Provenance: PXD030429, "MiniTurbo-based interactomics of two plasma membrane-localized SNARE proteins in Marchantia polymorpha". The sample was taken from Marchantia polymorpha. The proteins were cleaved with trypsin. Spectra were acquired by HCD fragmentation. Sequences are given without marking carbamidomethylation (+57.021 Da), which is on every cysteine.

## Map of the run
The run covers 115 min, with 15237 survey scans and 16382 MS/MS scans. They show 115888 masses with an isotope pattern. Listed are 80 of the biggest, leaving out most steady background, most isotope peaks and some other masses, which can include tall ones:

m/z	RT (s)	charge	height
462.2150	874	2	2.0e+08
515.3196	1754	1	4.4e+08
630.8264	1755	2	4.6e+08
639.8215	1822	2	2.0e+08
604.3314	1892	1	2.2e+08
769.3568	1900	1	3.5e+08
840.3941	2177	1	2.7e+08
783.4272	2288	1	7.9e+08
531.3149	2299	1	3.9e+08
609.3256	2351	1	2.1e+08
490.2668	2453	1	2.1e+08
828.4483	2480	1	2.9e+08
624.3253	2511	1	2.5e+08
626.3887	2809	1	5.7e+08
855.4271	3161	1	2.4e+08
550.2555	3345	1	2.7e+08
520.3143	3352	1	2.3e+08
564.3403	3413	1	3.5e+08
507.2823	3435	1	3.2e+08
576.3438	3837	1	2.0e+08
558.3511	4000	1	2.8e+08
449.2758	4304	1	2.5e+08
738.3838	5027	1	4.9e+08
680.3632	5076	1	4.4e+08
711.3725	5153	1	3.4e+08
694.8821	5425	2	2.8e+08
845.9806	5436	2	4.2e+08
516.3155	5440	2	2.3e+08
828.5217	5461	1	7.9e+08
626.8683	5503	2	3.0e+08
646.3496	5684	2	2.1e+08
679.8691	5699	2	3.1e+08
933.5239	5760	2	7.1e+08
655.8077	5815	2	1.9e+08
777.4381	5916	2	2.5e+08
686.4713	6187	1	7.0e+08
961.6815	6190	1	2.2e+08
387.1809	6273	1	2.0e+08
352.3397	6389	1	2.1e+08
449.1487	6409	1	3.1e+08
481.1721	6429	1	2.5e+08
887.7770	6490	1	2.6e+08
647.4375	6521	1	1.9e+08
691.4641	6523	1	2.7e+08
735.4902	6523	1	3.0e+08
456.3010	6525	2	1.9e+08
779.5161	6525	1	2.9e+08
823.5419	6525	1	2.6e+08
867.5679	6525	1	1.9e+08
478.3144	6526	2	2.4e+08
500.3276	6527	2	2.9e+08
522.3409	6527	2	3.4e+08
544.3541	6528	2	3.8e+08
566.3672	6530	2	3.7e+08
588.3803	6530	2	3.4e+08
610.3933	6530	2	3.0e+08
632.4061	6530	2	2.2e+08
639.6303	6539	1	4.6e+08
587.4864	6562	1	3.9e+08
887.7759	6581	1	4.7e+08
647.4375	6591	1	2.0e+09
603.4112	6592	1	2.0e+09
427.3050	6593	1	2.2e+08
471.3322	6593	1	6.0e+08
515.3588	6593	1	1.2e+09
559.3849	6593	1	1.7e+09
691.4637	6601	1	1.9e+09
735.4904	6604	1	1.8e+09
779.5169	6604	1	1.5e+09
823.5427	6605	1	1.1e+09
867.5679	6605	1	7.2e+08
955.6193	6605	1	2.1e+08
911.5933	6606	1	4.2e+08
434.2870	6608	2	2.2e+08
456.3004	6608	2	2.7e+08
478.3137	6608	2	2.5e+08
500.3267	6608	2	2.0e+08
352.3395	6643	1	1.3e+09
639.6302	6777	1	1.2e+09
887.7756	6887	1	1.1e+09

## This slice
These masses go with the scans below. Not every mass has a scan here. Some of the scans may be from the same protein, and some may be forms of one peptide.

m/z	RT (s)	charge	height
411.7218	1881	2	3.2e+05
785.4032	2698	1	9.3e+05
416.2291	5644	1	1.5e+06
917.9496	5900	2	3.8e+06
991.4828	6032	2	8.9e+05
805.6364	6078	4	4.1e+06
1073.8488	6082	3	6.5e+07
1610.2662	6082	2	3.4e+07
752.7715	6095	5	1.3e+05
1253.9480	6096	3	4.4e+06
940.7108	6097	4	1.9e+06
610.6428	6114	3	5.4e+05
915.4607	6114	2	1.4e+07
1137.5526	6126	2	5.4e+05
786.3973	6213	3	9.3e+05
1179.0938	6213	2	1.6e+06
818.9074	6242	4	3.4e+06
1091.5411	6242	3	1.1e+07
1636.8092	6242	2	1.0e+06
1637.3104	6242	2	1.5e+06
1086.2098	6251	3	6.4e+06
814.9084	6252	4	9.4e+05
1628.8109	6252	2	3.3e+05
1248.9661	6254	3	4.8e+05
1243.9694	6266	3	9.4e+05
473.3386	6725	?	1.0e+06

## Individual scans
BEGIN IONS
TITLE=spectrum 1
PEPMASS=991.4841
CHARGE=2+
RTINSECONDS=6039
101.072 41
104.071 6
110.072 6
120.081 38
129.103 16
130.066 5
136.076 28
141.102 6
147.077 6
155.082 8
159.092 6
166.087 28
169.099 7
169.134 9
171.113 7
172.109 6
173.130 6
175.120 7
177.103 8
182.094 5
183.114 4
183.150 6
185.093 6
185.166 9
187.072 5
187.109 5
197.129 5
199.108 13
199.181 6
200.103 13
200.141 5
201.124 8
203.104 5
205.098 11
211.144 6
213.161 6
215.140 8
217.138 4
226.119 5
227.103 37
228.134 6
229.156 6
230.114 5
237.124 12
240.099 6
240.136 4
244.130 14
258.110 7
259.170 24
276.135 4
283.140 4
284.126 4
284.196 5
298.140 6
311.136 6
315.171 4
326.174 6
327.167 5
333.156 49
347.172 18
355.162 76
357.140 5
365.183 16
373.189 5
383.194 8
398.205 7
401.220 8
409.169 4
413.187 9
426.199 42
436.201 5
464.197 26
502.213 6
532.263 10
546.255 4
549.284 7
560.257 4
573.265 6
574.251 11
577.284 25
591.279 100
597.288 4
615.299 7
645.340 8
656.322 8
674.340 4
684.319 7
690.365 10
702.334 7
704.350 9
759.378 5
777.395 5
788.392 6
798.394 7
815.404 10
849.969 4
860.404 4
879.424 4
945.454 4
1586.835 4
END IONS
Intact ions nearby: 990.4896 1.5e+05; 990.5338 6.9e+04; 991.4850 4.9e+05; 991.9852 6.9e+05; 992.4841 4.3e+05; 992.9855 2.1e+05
First choice: GFQMILSGELDSLPEQAF
How sure: very high, 99%
Not ruled out: nothing close
Protein: ATP synthase subunit beta, chloroplastic (atpB, P06284)
Ion assignments:
immonium Q 101.072
immonium F 120.081
y1 166.087
a2 177.103
b2 205.098
y2 237.124
b3 333.156
y3-H2O 347.172
int PEQ 355.162
y3 365.183
int QMI 373.189
int PEQA 426.199
a4 436.201
b4 464.197
a5 549.284
b5-NH3 560.257
y5-H2O 573.265
y5-NH3 574.251
b5 577.284
y5 591.279
b6 690.365
b7 777.395
b9-H2O 945.454

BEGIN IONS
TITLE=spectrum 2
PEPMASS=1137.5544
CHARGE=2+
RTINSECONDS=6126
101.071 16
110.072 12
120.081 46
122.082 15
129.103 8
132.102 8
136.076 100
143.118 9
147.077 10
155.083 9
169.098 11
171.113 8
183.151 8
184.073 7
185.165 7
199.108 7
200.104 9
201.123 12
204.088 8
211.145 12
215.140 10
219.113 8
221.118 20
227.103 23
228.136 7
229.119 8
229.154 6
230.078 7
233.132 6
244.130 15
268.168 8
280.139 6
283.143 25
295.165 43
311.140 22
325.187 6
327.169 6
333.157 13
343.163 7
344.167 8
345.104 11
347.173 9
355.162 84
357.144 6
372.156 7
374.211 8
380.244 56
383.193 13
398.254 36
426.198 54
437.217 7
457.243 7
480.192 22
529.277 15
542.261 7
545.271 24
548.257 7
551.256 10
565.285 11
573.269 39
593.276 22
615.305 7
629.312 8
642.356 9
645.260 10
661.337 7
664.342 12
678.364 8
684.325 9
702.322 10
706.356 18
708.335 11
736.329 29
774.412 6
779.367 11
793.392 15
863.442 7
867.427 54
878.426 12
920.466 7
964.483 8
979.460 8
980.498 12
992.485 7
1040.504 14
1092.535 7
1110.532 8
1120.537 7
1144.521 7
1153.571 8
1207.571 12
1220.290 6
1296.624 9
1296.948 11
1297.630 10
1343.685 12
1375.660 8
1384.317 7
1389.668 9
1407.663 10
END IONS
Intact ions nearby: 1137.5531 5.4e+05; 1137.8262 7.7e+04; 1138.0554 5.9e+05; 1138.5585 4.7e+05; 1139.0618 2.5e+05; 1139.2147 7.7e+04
First choice: GFQM[Oxidation]ILSGELDSLPEQAFYL
How sure: very high, 99%
Not ruled out: nothing close
Protein: ATP synthase subunit beta, chloroplastic (atpB, P06284)
Ion assignments:
immonium Q 101.071
immonium F 120.081
y1 132.102
immonium Y 136.076
y2 295.165
b3 333.157
int QAF 347.173
int PEQ 355.162
int M[Oxidation]IL 374.211
int PEQA 426.198
b4 480.192
b5-CH4SO 529.277
a5 565.285
int PEQAF 573.269
b5 593.276
a6 678.364
b6 706.356
int PEQAFY 736.329
b7 793.392
y7 867.427
b9 979.460
y8 980.498
b10 1092.535
b11 1207.571
b13-CH4SO 1343.685
b13-H2O 1389.668

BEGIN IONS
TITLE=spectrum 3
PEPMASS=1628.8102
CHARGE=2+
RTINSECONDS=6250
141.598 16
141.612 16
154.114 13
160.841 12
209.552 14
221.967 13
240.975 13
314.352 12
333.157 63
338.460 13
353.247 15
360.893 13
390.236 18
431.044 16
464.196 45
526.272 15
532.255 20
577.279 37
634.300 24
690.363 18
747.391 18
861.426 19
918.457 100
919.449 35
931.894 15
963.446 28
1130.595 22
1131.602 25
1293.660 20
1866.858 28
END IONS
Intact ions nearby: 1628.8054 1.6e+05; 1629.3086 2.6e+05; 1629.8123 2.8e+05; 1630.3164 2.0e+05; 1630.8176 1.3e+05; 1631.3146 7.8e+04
Relative to scan 1, the neutral mass is about 1274.65 Da heavier. Recurring here: that scan's b3, b4, b5 and b6.
First choice: GFQMILSGELDSLPEQAFYLVGNIDEATAK
How sure: high, 90%
Not ruled out: nothing close
Protein: ATP synthase subunit beta, chloroplastic (atpB, P06284)
Ion assignments:
b3 333.157
y4 390.236
b4 464.196
b5 577.279
y6 634.300
b6 690.363
y7 747.391
y8 861.426
y9 918.457
b9 963.446
y11 1130.595
y11 isotope 1131.602
y12 1293.660

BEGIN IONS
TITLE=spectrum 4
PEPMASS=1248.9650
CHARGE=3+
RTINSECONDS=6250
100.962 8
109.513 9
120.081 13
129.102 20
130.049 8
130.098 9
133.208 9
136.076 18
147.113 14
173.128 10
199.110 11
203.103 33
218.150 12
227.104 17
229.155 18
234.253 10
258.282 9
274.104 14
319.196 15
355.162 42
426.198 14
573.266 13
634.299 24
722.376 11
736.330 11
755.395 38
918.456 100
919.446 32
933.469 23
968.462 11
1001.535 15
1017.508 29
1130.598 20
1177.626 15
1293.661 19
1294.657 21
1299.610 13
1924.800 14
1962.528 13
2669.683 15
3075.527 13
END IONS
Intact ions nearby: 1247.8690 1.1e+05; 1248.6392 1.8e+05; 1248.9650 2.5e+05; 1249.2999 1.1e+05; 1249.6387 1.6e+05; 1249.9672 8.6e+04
First choice: ETIKGFQM[Oxidation]ILSGELDSLPEQAFYLVGNIDEATAK at M+1
How sure: high, 90%
Not ruled out: nothing close
Protein: ATP synthase subunit beta, chloroplastic (atpB, P06284)
Ion assignments:
immonium F 120.081
y1-H2O 129.102
immonium Y 136.076
y1 147.113
a2 203.103
y2 218.150
int SGE 274.104
y3 319.196
int PEQ 355.162
int PEQA 426.198
int PEQAF 573.266
y6 634.299
int PEQAFY 736.330
y9 918.456
y17^2+ 933.469
y10 1017.508
y11 1130.598
b10 1177.626
y12 1293.661
y12 isotope 1294.657

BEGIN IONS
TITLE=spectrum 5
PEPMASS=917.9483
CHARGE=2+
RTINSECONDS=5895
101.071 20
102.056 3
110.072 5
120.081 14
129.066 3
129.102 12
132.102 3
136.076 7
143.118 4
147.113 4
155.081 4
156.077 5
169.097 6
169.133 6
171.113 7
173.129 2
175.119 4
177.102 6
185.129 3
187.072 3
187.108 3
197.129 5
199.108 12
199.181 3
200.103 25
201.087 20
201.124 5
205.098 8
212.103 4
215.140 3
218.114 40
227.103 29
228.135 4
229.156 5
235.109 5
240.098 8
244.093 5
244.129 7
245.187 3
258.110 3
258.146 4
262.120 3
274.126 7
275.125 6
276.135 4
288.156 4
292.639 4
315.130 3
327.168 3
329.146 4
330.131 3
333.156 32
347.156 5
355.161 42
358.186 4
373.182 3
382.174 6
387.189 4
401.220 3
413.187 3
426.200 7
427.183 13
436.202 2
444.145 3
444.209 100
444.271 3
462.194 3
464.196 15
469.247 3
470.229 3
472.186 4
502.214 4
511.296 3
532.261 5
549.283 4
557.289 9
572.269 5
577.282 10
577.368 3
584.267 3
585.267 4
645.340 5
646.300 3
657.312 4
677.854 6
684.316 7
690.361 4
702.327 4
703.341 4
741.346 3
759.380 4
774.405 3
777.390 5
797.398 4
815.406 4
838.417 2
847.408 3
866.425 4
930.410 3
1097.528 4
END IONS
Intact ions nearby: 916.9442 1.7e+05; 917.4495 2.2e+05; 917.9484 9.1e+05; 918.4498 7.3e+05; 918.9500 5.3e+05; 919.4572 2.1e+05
Against scan 1, this peptide measures about 147.07 Da lighter. The peaks in common include scan 1's b2, b3, b4, b5, b6 and b7. Shifted by that mass: scan 1's y3 to 218.114 (y2 here), y5 to 444.209 (y4 here).
First choice: GFQMILSGELDSLPEQA
How sure: very high, 99%
Not ruled out: nothing close
Protein: ATP synthase subunit beta, chloroplastic (atpB, P06284)
Ion assignments:
immonium Q 101.071
immonium E 102.056
immonium F 120.081
int LS-CO 173.129
a2 177.102
int GE 187.072
int PE-CO 199.108
y2-H2O 200.103
y2-NH3 201.087
int LS 201.124
b2 205.098
y2 218.114
int PE 227.103
int EQ-H2O 240.098
int EQ 258.110
int LSG 258.146
int FQ 276.135
y3-H2O 329.146
y3-NH3 330.131
b3 333.156
y3 347.156
int PEQ 355.161
int LSGE 387.189
y4-H2O 426.200
y4-NH3 427.183
a4 436.202
y4 444.209
b4 464.196
a5 549.283
y5 557.289
b5 577.282
b6 690.361
y7-H2O 741.346
b7-H2O 759.380
b7 777.390

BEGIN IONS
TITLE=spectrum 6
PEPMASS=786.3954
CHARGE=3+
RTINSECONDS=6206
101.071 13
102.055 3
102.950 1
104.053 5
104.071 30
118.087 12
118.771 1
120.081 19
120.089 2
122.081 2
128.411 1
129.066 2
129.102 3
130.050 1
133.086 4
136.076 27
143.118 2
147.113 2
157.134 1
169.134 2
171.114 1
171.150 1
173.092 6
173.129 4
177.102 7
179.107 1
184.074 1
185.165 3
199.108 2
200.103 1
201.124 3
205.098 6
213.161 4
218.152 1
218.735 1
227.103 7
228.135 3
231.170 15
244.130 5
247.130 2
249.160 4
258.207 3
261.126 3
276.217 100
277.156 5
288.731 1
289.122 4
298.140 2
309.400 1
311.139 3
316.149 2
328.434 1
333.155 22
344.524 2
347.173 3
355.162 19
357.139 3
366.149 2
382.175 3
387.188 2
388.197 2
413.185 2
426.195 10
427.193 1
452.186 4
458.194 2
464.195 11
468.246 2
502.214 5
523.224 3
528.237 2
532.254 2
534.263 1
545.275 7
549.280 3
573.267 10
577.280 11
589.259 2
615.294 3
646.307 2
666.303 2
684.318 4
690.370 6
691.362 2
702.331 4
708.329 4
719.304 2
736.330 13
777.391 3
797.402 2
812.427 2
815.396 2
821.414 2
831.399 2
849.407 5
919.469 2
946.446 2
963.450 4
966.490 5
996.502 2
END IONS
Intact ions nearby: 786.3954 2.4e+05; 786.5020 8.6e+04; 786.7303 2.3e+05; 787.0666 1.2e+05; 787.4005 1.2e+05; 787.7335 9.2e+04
Against scan 1, this peptide measures about 375.21 Da heavier. Recurring here: that scan's b2, b3, b4, b5, b6 and b7. Moved by the same mass: scan 1's y5 to 966.490 (y8 here).
First choice: GFQMILSGELDSLPEQAFYLV
How sure: very high, 99%
Not ruled out: nothing close
Protein: ATP synthase subunit beta, chloroplastic (atpB, P06284)
Ion assignments:
immonium Q 101.071
immonium E 102.055
immonium M 104.053
y1 118.087
immonium F 120.081
immonium Y 136.076
a2 177.102
b2 205.098
y2-H2O 213.161
y2 231.170
int LDS-H2O 298.140
int LDS 316.149
b3 333.155
int QAF 347.173
int PEQ 355.162
int AFY 382.175
int LSGE 387.188
int PEQA 426.195
b4 464.195
int LPEQ 468.246
int PEQAF 573.267
b5 577.280
b6 690.370
int PEQAFY 736.330
b7 777.391
b9-NH3 946.446
b9 963.450
y8 966.490

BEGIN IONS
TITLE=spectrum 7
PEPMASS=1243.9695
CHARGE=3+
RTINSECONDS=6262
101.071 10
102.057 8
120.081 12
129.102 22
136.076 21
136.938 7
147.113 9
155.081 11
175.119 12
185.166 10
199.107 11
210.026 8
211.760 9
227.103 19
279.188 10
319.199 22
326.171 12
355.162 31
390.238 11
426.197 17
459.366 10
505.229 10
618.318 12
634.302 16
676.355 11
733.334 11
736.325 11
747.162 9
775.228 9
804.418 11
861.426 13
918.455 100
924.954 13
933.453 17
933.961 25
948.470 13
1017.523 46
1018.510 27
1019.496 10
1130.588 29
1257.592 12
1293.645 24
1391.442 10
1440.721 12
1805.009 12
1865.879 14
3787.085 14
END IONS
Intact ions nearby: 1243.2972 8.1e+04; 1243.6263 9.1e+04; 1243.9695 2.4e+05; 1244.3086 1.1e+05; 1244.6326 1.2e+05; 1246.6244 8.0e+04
First choice: ETIKGFQMILSGELDSLPEQAFYLVGNIDEATAK at M+2
How sure: high, 90%
Not ruled out: nothing close
Protein: ATP synthase subunit beta, chloroplastic (atpB, P06284)
Ion assignments:
immonium Q 101.071
a1 102.057
immonium F 120.081
y1-H2O 129.102
immonium Y 136.076
y1 147.113
int PE-CO 199.107
int PE 227.103
y3 319.199
b3-H2O 326.171
int PEQ 355.162
y4 390.238
int PEQA 426.197
y6 634.302
b6 676.355
int PEQAFY 736.325
b7 804.418
y8 861.426
y9 918.455
y17-NH3^2+ 924.954
y17^2+ 933.453
y17^2+ isotope 933.961
y10 1017.523
y11 1130.588
y12 1293.645
y13 1440.721

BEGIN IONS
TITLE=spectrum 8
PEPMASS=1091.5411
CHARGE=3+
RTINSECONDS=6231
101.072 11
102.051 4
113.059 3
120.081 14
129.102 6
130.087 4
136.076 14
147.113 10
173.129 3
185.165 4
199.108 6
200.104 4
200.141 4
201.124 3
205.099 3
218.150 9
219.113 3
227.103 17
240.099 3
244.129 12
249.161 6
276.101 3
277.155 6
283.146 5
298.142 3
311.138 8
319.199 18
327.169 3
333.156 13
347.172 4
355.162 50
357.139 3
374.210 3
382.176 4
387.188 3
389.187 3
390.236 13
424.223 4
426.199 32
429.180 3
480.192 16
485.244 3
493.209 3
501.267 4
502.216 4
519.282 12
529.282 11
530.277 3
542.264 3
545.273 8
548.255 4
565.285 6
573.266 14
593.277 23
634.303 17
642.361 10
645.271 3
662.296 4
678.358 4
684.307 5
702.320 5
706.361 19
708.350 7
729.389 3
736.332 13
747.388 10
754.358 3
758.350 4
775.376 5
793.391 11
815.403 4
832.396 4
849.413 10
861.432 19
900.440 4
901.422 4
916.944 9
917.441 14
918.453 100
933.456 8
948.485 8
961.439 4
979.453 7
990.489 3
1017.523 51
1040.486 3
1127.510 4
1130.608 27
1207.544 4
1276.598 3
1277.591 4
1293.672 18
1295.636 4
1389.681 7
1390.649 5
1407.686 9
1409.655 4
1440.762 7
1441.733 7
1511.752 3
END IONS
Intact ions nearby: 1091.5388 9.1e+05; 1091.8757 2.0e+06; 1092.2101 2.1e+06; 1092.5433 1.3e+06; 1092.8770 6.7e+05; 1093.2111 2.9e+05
Relative to scan 3, this peptide measures about 16.00 Da heavier. The peaks in common include that scan's b3, y4, y6, y7, y8, y9, y11 and y12. Shifted by that mass: that scan's b4 to 480.192, b5 to 593.277, b6 to 706.361, b9 to 979.453.
First choice: GFQM[Oxidation]ILSGELDSLPEQAFYLVGNIDEATAK
How sure: very high, 99%
Not ruled out: nothing close
Protein: ATP synthase subunit beta, chloroplastic (atpB, P06284)
Ion assignments:
immonium Q 101.072
immonium F 120.081
y1-H2O 129.102
y1-NH3 130.087
immonium Y 136.076
y1 147.113
int PE-CO 199.108
int QA 200.104
y2-H2O 200.141
y2-NH3 201.124
b2 205.099
y2 218.150
int AF 219.113
int PE 227.103
int ATA 244.129
int YL-CO 249.161
int QM[Oxidation] 276.101
int YL 277.155
int FY-CO 283.146
int FY 311.138
y3 319.199
b3 333.156
int QAF 347.172
int PEQ 355.162
int M[Oxidation]IL 374.210
int AFY 382.176
int LSGE 387.188
int QM[Oxidation]I 389.187
y4 390.236
int FYL 424.223
int PEQA 426.199
b4 480.192
y5-H2O 501.267
y5 519.282
b5-CH4SO 529.282
a5 565.285
int PEQAF 573.266
b5 593.277
y6 634.303
b6-CH4SO 642.361
b6 706.361
b7-CH4SO 729.389
int PEQAFY 736.332
y7 747.388
b7-H2O 775.376
b7 793.391
b8-H2O 832.396
y8 861.432
y9-H2O 900.440
y9-NH3 901.422
y9 918.453
b9-H2O 961.439
b9 979.453
y10 1017.523
y11 1130.608
b12-H2O 1276.598
b12-H2O isotope 1277.591
y12 1293.672
b13-H2O 1389.681
b13-NH3 1390.649
b13 1407.686

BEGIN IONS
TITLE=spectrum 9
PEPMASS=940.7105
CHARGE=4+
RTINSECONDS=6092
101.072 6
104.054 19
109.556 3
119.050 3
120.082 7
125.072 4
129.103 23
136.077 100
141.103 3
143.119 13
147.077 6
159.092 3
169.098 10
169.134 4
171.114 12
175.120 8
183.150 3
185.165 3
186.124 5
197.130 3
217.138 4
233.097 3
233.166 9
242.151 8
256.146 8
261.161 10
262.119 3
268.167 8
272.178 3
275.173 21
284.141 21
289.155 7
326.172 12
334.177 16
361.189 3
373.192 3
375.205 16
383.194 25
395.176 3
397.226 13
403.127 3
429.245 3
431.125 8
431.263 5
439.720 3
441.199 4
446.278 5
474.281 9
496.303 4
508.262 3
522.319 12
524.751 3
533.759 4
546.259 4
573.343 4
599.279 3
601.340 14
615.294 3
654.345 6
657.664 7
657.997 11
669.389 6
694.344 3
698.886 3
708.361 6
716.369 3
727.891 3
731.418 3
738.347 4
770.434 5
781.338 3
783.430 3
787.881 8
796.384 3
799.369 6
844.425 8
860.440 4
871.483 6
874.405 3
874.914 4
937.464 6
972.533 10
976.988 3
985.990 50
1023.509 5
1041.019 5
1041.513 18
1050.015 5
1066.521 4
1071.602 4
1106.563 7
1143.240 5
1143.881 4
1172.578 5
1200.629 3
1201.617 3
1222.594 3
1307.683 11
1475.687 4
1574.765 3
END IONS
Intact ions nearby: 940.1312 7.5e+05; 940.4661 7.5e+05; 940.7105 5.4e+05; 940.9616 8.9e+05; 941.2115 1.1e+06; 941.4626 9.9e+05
First choice: GIYPAVDPLDSTSTMLQPWIVGEEHYETAQGVKQ
How sure: very high, 99%
Not ruled out: nothing close
Protein: ATP synthase subunit beta, chloroplastic (atpB, P06284)
Ion assignments:
immonium Q 101.072
immonium M 104.054
immonium Y 136.077
int PA-CO 141.103
a2 143.119
y1 147.077
immonium W 159.092
int PA 169.098
b2 171.114
int TM 233.097
int LQ 242.151
int PW-CO 256.146
int PAV 268.167
y2 275.173
int PW 284.141
int DPL 326.172
b3 334.177
int MLQ 373.192
int PAVD 383.194
int PWI 397.226
y4 431.263
int DPLD 441.199
a6 573.343
b6 601.340
y17^3+ 657.664
y17^3+ isotope 657.997
b7 716.369
y7 731.418
y13^2+ 738.347
y14^2+ 787.881
y15^2+ 844.425
y16^2+ 937.464
y17-H2O^2+ 976.988
y17^2+ 985.990
y9 1023.509
y18-H2O^2+ 1041.019
y18^2+ 1050.015
y19^2+ 1106.563
y21^2+ 1222.594
y13 1475.687
y14 1574.765

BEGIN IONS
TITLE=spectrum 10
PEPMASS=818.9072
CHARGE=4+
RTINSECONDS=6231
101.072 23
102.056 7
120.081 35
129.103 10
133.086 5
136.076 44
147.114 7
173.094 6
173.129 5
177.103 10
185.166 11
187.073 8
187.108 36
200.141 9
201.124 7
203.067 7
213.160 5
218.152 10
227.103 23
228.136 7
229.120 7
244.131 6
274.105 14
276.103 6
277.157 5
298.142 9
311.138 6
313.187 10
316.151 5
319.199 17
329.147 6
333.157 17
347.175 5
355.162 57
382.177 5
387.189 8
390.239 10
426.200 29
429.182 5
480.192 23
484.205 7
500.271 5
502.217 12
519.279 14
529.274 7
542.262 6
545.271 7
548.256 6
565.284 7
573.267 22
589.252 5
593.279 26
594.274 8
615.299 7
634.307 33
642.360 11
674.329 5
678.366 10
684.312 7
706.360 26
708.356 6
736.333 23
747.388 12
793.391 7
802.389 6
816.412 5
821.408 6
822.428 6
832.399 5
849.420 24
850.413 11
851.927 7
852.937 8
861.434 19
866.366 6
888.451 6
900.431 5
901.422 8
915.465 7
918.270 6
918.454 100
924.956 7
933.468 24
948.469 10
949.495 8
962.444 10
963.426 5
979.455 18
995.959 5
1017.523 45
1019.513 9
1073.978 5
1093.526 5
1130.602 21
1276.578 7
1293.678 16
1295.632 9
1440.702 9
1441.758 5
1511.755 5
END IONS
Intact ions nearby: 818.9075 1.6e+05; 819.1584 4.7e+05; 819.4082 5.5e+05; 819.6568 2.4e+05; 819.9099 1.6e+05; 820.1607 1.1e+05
The same neutral mass as scan 8, in a different charge state and at about the same time. The peaks in common include scan 8's y5, y6, y7, y8, y9, y10, y11 and y12.
First choice: GFQM[Oxidation]ILSGELDSLPEQAFYLVGNIDEATAK
How sure: very high, 99%
Not ruled out: nothing close
Protein: ATP synthase subunit beta, chloroplastic (atpB, P06284)
Ion assignments:
immonium Q 101.072
immonium E 102.056
immonium F 120.081
y1-H2O 129.103
immonium Y 136.076
y1 147.114
int AT 173.094
a2 177.103
int LV-CO 185.166
int GE 187.073
y4-NH3^2+ 187.108
y2-H2O 200.141
y2-NH3 201.124
int DS 203.067
int LV 213.160
y2 218.152
int PE 227.103
int NI 228.136
int LD 229.120
int ATA 244.131
int SGE 274.105
int QM[Oxidation] 276.103
int YL 277.157
int LDS-H2O 298.142
int FY 311.138
int LDS 316.151
y3 319.199
int EQA 329.147
b3 333.157
int QAF 347.175
int PEQ 355.162
int AFY 382.177
int LSGE 387.189
y4 390.239
int PEQA 426.200
b4 480.192
y5 519.279
b5-CH4SO 529.274
a5 565.284
int PEQAF 573.267
b5 593.279
y6 634.307
b6-CH4SO 642.360
a6 678.366
b6 706.360
int PEQAFY 736.333
y7 747.388
b7 793.391
b8-H2O 832.399
b8 850.413
y8 861.434
y9-H2O 900.431
y9-NH3 901.422
b9-CH4SO 915.465
y9 918.454
y17-NH3^2+ 924.956
y17^2+ 933.468
b9-NH3 962.444
b9 979.455
y10 1017.523
y11 1130.602
b12-H2O 1276.578
y12 1293.678

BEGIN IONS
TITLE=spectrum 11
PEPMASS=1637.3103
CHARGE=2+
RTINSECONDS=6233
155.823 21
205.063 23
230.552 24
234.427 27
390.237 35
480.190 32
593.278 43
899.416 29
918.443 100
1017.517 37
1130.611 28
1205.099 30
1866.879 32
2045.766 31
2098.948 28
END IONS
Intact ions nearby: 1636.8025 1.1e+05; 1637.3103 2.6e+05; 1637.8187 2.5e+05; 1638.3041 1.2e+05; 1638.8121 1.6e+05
First choice: GFQM[Oxidation]ILSGELDSLPEQAFYLVGNIDEATAK at M+1
How sure: low, 60%
Not ruled out: nothing close
Protein: ATP synthase subunit beta, chloroplastic (atpB, P06284), if the peptide is right
Ion assignments:
y4 390.237
b4 480.190
b5 593.278
y9 918.443
y10 1017.517
y11 1130.611

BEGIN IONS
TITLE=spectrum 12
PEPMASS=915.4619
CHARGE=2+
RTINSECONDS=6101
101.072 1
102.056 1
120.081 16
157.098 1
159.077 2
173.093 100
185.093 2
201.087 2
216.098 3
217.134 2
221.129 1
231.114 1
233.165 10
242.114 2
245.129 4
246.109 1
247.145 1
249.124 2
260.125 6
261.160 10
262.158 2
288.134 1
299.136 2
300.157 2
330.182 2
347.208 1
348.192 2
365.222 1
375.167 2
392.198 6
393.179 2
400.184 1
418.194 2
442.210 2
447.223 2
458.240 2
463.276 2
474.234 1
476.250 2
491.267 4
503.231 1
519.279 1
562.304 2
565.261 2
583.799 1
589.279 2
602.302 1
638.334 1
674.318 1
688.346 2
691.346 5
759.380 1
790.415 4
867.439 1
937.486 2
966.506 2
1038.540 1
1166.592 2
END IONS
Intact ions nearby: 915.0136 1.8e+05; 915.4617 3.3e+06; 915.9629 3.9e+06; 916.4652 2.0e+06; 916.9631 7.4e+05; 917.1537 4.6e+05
First choice: FLSQPFFVAEVFTGSPG
How sure: very high, 99%
Not ruled out: nothing close
Protein: ATP synthase subunit beta, chloroplastic (atpB, P06284)
Ion assignments:
immonium Q 101.072
immonium E 102.056
immonium F 120.081
int SP-CO 157.098
int TG 159.077
y2 173.093
int SP 185.093
int AE 201.087
int SQ 216.098
int PF-CO 217.134
int FT-CO 221.129
int FT-H2O 231.114
a2 233.165
y3-H2O 242.114
int PF 245.129
int TGS 246.109
int FV 247.145
int FT 249.124
y3 260.125
b2 261.160
y4-H2O 299.136
int VAE 300.157
b3-H2O 330.182
b3 348.192
int PFF 392.198
int FTGS 393.179
y5-H2O 400.184
y5 418.194
int FVAE 447.223
b4-H2O 458.240
b4 476.250
int PFFV 491.267
int PFFVA 562.304
y6 565.261
int PFFVAE 691.346
b7 867.439
b8 966.506
b10 1166.592

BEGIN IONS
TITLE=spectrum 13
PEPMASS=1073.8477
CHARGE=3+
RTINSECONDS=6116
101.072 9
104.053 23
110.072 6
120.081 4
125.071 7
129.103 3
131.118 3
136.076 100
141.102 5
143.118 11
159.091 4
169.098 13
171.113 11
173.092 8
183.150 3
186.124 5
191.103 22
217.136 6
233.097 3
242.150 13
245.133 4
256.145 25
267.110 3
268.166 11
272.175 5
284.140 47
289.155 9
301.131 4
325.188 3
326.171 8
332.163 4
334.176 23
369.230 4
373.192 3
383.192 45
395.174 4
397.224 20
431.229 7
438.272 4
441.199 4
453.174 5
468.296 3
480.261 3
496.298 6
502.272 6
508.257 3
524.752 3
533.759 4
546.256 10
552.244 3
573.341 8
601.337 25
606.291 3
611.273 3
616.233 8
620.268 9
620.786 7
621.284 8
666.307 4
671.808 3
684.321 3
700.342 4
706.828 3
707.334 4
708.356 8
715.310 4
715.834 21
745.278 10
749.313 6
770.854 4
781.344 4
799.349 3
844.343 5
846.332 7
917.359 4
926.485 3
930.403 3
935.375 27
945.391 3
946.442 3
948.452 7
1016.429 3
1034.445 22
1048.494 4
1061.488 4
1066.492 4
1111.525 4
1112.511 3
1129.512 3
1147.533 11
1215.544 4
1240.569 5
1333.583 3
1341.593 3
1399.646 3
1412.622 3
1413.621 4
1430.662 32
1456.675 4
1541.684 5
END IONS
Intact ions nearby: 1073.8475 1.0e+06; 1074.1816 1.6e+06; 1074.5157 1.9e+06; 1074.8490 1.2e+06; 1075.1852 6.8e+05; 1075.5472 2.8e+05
Against scan 9, the neutral mass is about 540.29 Da lighter. The peaks in common include that scan's b2, b3 and b6. Moved by the same mass, divided by the ion's charge: that scan's y13 to 935.375 (y8 here), y17^2+ to 715.834 (y12^2+ here).
First choice: GIYPAVDPLDSTSTMLQPWIVGEEHYETA
How sure: very high, 99%
Not ruled out: nothing close
Protein: ATP synthase subunit beta, chloroplastic (atpB, P06284)
Ion assignments:
immonium Q 101.072
immonium M 104.053
immonium H 110.072
immonium Y 136.076
int PA-CO 141.102
a2 143.118
immonium W 159.091
int PA 169.098
b2 171.113
y2-H2O 173.092
y2 191.103
int ML-CO 217.136
int TM 233.097
int LQ 242.150
int ML 245.133
int PW-CO 256.145
int EH 267.110
int PAV 268.166
int PW 284.140
int HY 301.131
int DPL 326.171
int YPA 332.163
b3 334.176
int MLQ 373.192
int PAVD 383.192
int PWI 397.224
b4 431.229
int DPLD 441.199
int GEEH 453.174
b5 502.272
a6 573.341
b6 601.337
y5 620.268
y12-H2O^2+ 706.828
y12-H2O^2+ isotope 707.334
y12^2+ 715.834
y6 749.313
y13-H2O^2+ 770.854
y8-H2O 917.359
y8 935.375
y9-H2O 1016.429
y9 1034.445
y10-H2O 1129.512
y10 1147.533
y12 1430.662
y13-NH3 1541.684

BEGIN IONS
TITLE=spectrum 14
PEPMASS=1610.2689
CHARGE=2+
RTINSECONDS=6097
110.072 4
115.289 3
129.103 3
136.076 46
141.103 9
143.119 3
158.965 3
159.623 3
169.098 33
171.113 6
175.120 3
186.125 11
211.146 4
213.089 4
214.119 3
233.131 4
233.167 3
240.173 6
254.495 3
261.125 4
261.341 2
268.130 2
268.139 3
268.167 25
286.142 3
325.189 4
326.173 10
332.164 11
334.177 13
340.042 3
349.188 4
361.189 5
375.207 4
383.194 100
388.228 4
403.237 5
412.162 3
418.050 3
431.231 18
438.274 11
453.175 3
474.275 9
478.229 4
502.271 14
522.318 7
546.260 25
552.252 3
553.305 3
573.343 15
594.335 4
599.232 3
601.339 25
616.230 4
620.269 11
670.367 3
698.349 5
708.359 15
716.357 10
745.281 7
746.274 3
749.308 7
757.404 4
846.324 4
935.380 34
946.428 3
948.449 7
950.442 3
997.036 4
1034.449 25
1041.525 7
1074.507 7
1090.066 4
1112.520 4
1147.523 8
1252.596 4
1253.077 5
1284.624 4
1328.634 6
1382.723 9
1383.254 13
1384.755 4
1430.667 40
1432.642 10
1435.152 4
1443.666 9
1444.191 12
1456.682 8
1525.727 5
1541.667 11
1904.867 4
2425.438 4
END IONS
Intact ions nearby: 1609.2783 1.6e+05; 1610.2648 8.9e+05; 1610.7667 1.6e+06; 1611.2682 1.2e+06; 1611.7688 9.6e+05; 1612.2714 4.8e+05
The same neutral mass as scan 13, at another charge and at about the same time. Shared peaks include scan 13's b5, b6, y5, y6, y8, y9, y10 and y12.
First choice: GIYPAVDPLDSTSTMLQPWIVGEEHYETA
How sure: high, 90%
Not ruled out: nothing close
Protein: ATP synthase subunit beta, chloroplastic (atpB, P06284)
Ion assignments:
immonium H 110.072
immonium Y 136.076
a2 143.119
b2 171.113
int PAV 268.167
int AVD 286.142
int DPL 326.173
int YPA 332.164
b3 334.177
int PAVD 383.194
a4 403.237
b4 431.231
int GEEH 453.175
a5 474.275
b5 502.271
a6 573.343
b6 601.339
y5 620.269
b7-H2O 698.349
b7 716.357
y6 749.308
y8 935.380
y9 1034.449
b10 1041.525
y10 1147.523
y22^2+ 1252.596
y12 1430.667
y26-NH3^2+ 1435.152
y26^2+ 1443.666
y13-NH3 1541.667

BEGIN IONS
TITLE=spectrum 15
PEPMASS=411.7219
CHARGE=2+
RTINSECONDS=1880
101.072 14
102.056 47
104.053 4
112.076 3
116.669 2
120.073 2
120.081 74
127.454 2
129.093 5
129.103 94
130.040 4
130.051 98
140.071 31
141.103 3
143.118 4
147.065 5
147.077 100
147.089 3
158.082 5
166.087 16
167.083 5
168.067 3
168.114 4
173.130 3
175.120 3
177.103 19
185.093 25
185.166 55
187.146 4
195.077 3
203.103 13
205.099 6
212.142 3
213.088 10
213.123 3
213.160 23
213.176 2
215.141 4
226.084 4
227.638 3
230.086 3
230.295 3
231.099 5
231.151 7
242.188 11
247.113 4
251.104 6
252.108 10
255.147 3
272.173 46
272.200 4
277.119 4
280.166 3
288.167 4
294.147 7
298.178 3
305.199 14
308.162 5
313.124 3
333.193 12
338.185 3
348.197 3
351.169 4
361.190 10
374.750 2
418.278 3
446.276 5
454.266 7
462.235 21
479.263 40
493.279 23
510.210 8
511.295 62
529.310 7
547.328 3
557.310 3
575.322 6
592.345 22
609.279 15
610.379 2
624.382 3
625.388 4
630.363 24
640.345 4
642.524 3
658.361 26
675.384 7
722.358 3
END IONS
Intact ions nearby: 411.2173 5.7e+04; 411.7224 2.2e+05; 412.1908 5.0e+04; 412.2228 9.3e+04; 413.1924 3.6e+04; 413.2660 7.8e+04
First choice: ETIKGFQ
How sure: very high, 98%
Not ruled out: nothing close
Protein: ATP synthase subunit beta, chloroplastic (atpB, P06284)
Ion assignments:
immonium Q 101.072
a1 102.056
immonium F 120.081
y1-NH3 130.051
y1 147.077
int GF-CO 177.103
int TI-CO 187.146
a2 203.103
int GF 205.099
b2-H2O 213.088
int TI 215.141
b4-H2O^2+ 227.638
b2 231.099
int IK 242.188
y2-NH3 277.119
y5-NH3^2+ 288.167
y2 294.147
int KGF 333.193
y3 351.169
int IKGF 446.276
b4-H2O 454.266
y4-NH3 462.235
y4 479.263
b5-H2O 511.295
y5-NH3 575.322
y5 592.345
b6-H2O 658.361
y6-H2O 675.384

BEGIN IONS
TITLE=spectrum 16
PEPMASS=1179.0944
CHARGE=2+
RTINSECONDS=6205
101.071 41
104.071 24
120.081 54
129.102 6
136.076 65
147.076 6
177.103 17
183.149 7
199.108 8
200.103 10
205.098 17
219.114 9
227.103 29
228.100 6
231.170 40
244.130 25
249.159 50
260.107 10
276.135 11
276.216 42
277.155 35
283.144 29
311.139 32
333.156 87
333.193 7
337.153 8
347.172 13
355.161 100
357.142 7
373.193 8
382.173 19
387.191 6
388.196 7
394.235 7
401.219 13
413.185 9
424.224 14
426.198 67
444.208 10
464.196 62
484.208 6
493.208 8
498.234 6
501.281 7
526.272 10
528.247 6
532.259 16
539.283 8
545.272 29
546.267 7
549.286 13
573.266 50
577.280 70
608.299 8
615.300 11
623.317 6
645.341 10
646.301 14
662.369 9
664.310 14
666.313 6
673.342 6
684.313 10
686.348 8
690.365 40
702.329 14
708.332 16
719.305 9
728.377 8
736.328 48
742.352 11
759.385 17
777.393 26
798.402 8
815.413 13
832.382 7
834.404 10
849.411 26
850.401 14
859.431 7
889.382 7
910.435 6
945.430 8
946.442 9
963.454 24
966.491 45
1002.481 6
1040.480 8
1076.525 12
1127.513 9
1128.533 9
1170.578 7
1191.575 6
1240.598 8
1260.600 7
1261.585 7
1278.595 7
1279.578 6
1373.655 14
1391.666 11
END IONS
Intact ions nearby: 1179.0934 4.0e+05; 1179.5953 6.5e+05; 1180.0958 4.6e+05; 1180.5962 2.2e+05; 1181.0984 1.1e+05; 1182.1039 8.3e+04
Same neutral mass as scan 6, at another charge and at about the same time. The peaks in common include that scan's b3, b4, b5, b6, b7, b9, y2 and y8.
First choice: GFQMILSGELDSLPEQAFYLV
How sure: very high, 99%
Not ruled out: nothing close
Protein: ATP synthase subunit beta, chloroplastic (atpB, P06284)
Ion assignments:
immonium Q 101.071
immonium F 120.081
immonium Y 136.076
a2 177.103
b2 205.098
y2 231.170
b3 333.156
int QAF 347.172
int PEQ 355.161
int QMI 373.193
int AFY 382.173
y3 394.235
int FYL 424.224
int PEQA 426.198
b4 464.196
a5 549.286
int PEQAF 573.266
b5 577.280
a6 662.369
b6-NH3 673.342
b6 690.365
int PEQAFY 736.328
b7-H2O 759.385
b7 777.393
b8 834.404
b9-NH3 946.442
b9 963.454
y8 966.491
b10 1076.525
precursor-NH3^2+ 1170.578
b11 1191.575
b12-H2O 1260.600
b12-NH3 1261.585
b12 1278.595
b13-H2O 1373.655
b13 1391.666

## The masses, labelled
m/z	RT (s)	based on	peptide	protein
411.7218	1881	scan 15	ETIKGFQ	atpB
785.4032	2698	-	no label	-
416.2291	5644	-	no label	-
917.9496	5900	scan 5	GFQMILSGELDSLPEQA	atpB
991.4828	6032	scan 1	GFQMILSGELDSLPEQAF	atpB
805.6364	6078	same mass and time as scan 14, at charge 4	GIYPAVDPLDSTSTMLQPWIVGEEHYETA	atpB
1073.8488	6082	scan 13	GIYPAVDPLDSTSTMLQPWIVGEEHYETA	atpB
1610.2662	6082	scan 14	GIYPAVDPLDSTSTMLQPWIVGEEHYETA	atpB
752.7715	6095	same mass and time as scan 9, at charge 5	GIYPAVDPLDSTSTMLQPWIVGEEHYETAQGVKQ	atpB
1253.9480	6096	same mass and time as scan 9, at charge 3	GIYPAVDPLDSTSTMLQPWIVGEEHYETAQGVKQ	atpB
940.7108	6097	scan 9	GIYPAVDPLDSTSTMLQPWIVGEEHYETAQGVKQ	atpB
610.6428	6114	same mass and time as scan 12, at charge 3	FLSQPFFVAEVFTGSPG	atpB
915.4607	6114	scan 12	FLSQPFFVAEVFTGSPG	atpB
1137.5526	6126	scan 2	GFQM[Oxidation]ILSGELDSLPEQAFYL	atpB
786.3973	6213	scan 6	GFQMILSGELDSLPEQAFYLV	atpB
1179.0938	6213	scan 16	GFQMILSGELDSLPEQAFYLV	atpB
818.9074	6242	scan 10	GFQM[Oxidation]ILSGELDSLPEQAFYLVGNIDEATAK	atpB
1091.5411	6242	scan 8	GFQM[Oxidation]ILSGELDSLPEQAFYLVGNIDEATAK	atpB
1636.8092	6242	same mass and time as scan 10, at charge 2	GFQM[Oxidation]ILSGELDSLPEQAFYLVGNIDEATAK	atpB
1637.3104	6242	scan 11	GFQM[Oxidation]ILSGELDSLPEQAFYLVGNIDEATAK at M+1 (uncertain)	atpB, if the peptide is right
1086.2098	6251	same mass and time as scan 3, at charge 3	GFQMILSGELDSLPEQAFYLVGNIDEATAK	atpB
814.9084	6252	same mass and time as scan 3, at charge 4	GFQMILSGELDSLPEQAFYLVGNIDEATAK	atpB
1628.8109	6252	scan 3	GFQMILSGELDSLPEQAFYLVGNIDEATAK	atpB
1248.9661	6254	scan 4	ETIKGFQM[Oxidation]ILSGELDSLPEQAFYLVGNIDEATAK at M+1	atpB
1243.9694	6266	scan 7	ETIKGFQMILSGELDSLPEQAFYLVGNIDEATAK at M+2	atpB
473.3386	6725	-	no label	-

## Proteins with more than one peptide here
- Scans 1, 2, 3, 4, 5, 6, 7, 8, 9, 10, 12, 13, 14, 15 and 16: 10 peptides of ATP synthase subunit beta, chloroplastic (atpB, P06284). These scans cover residues 358-391, 428-444 and 451-484 of its 492 residues. Scan 11 may belong here too.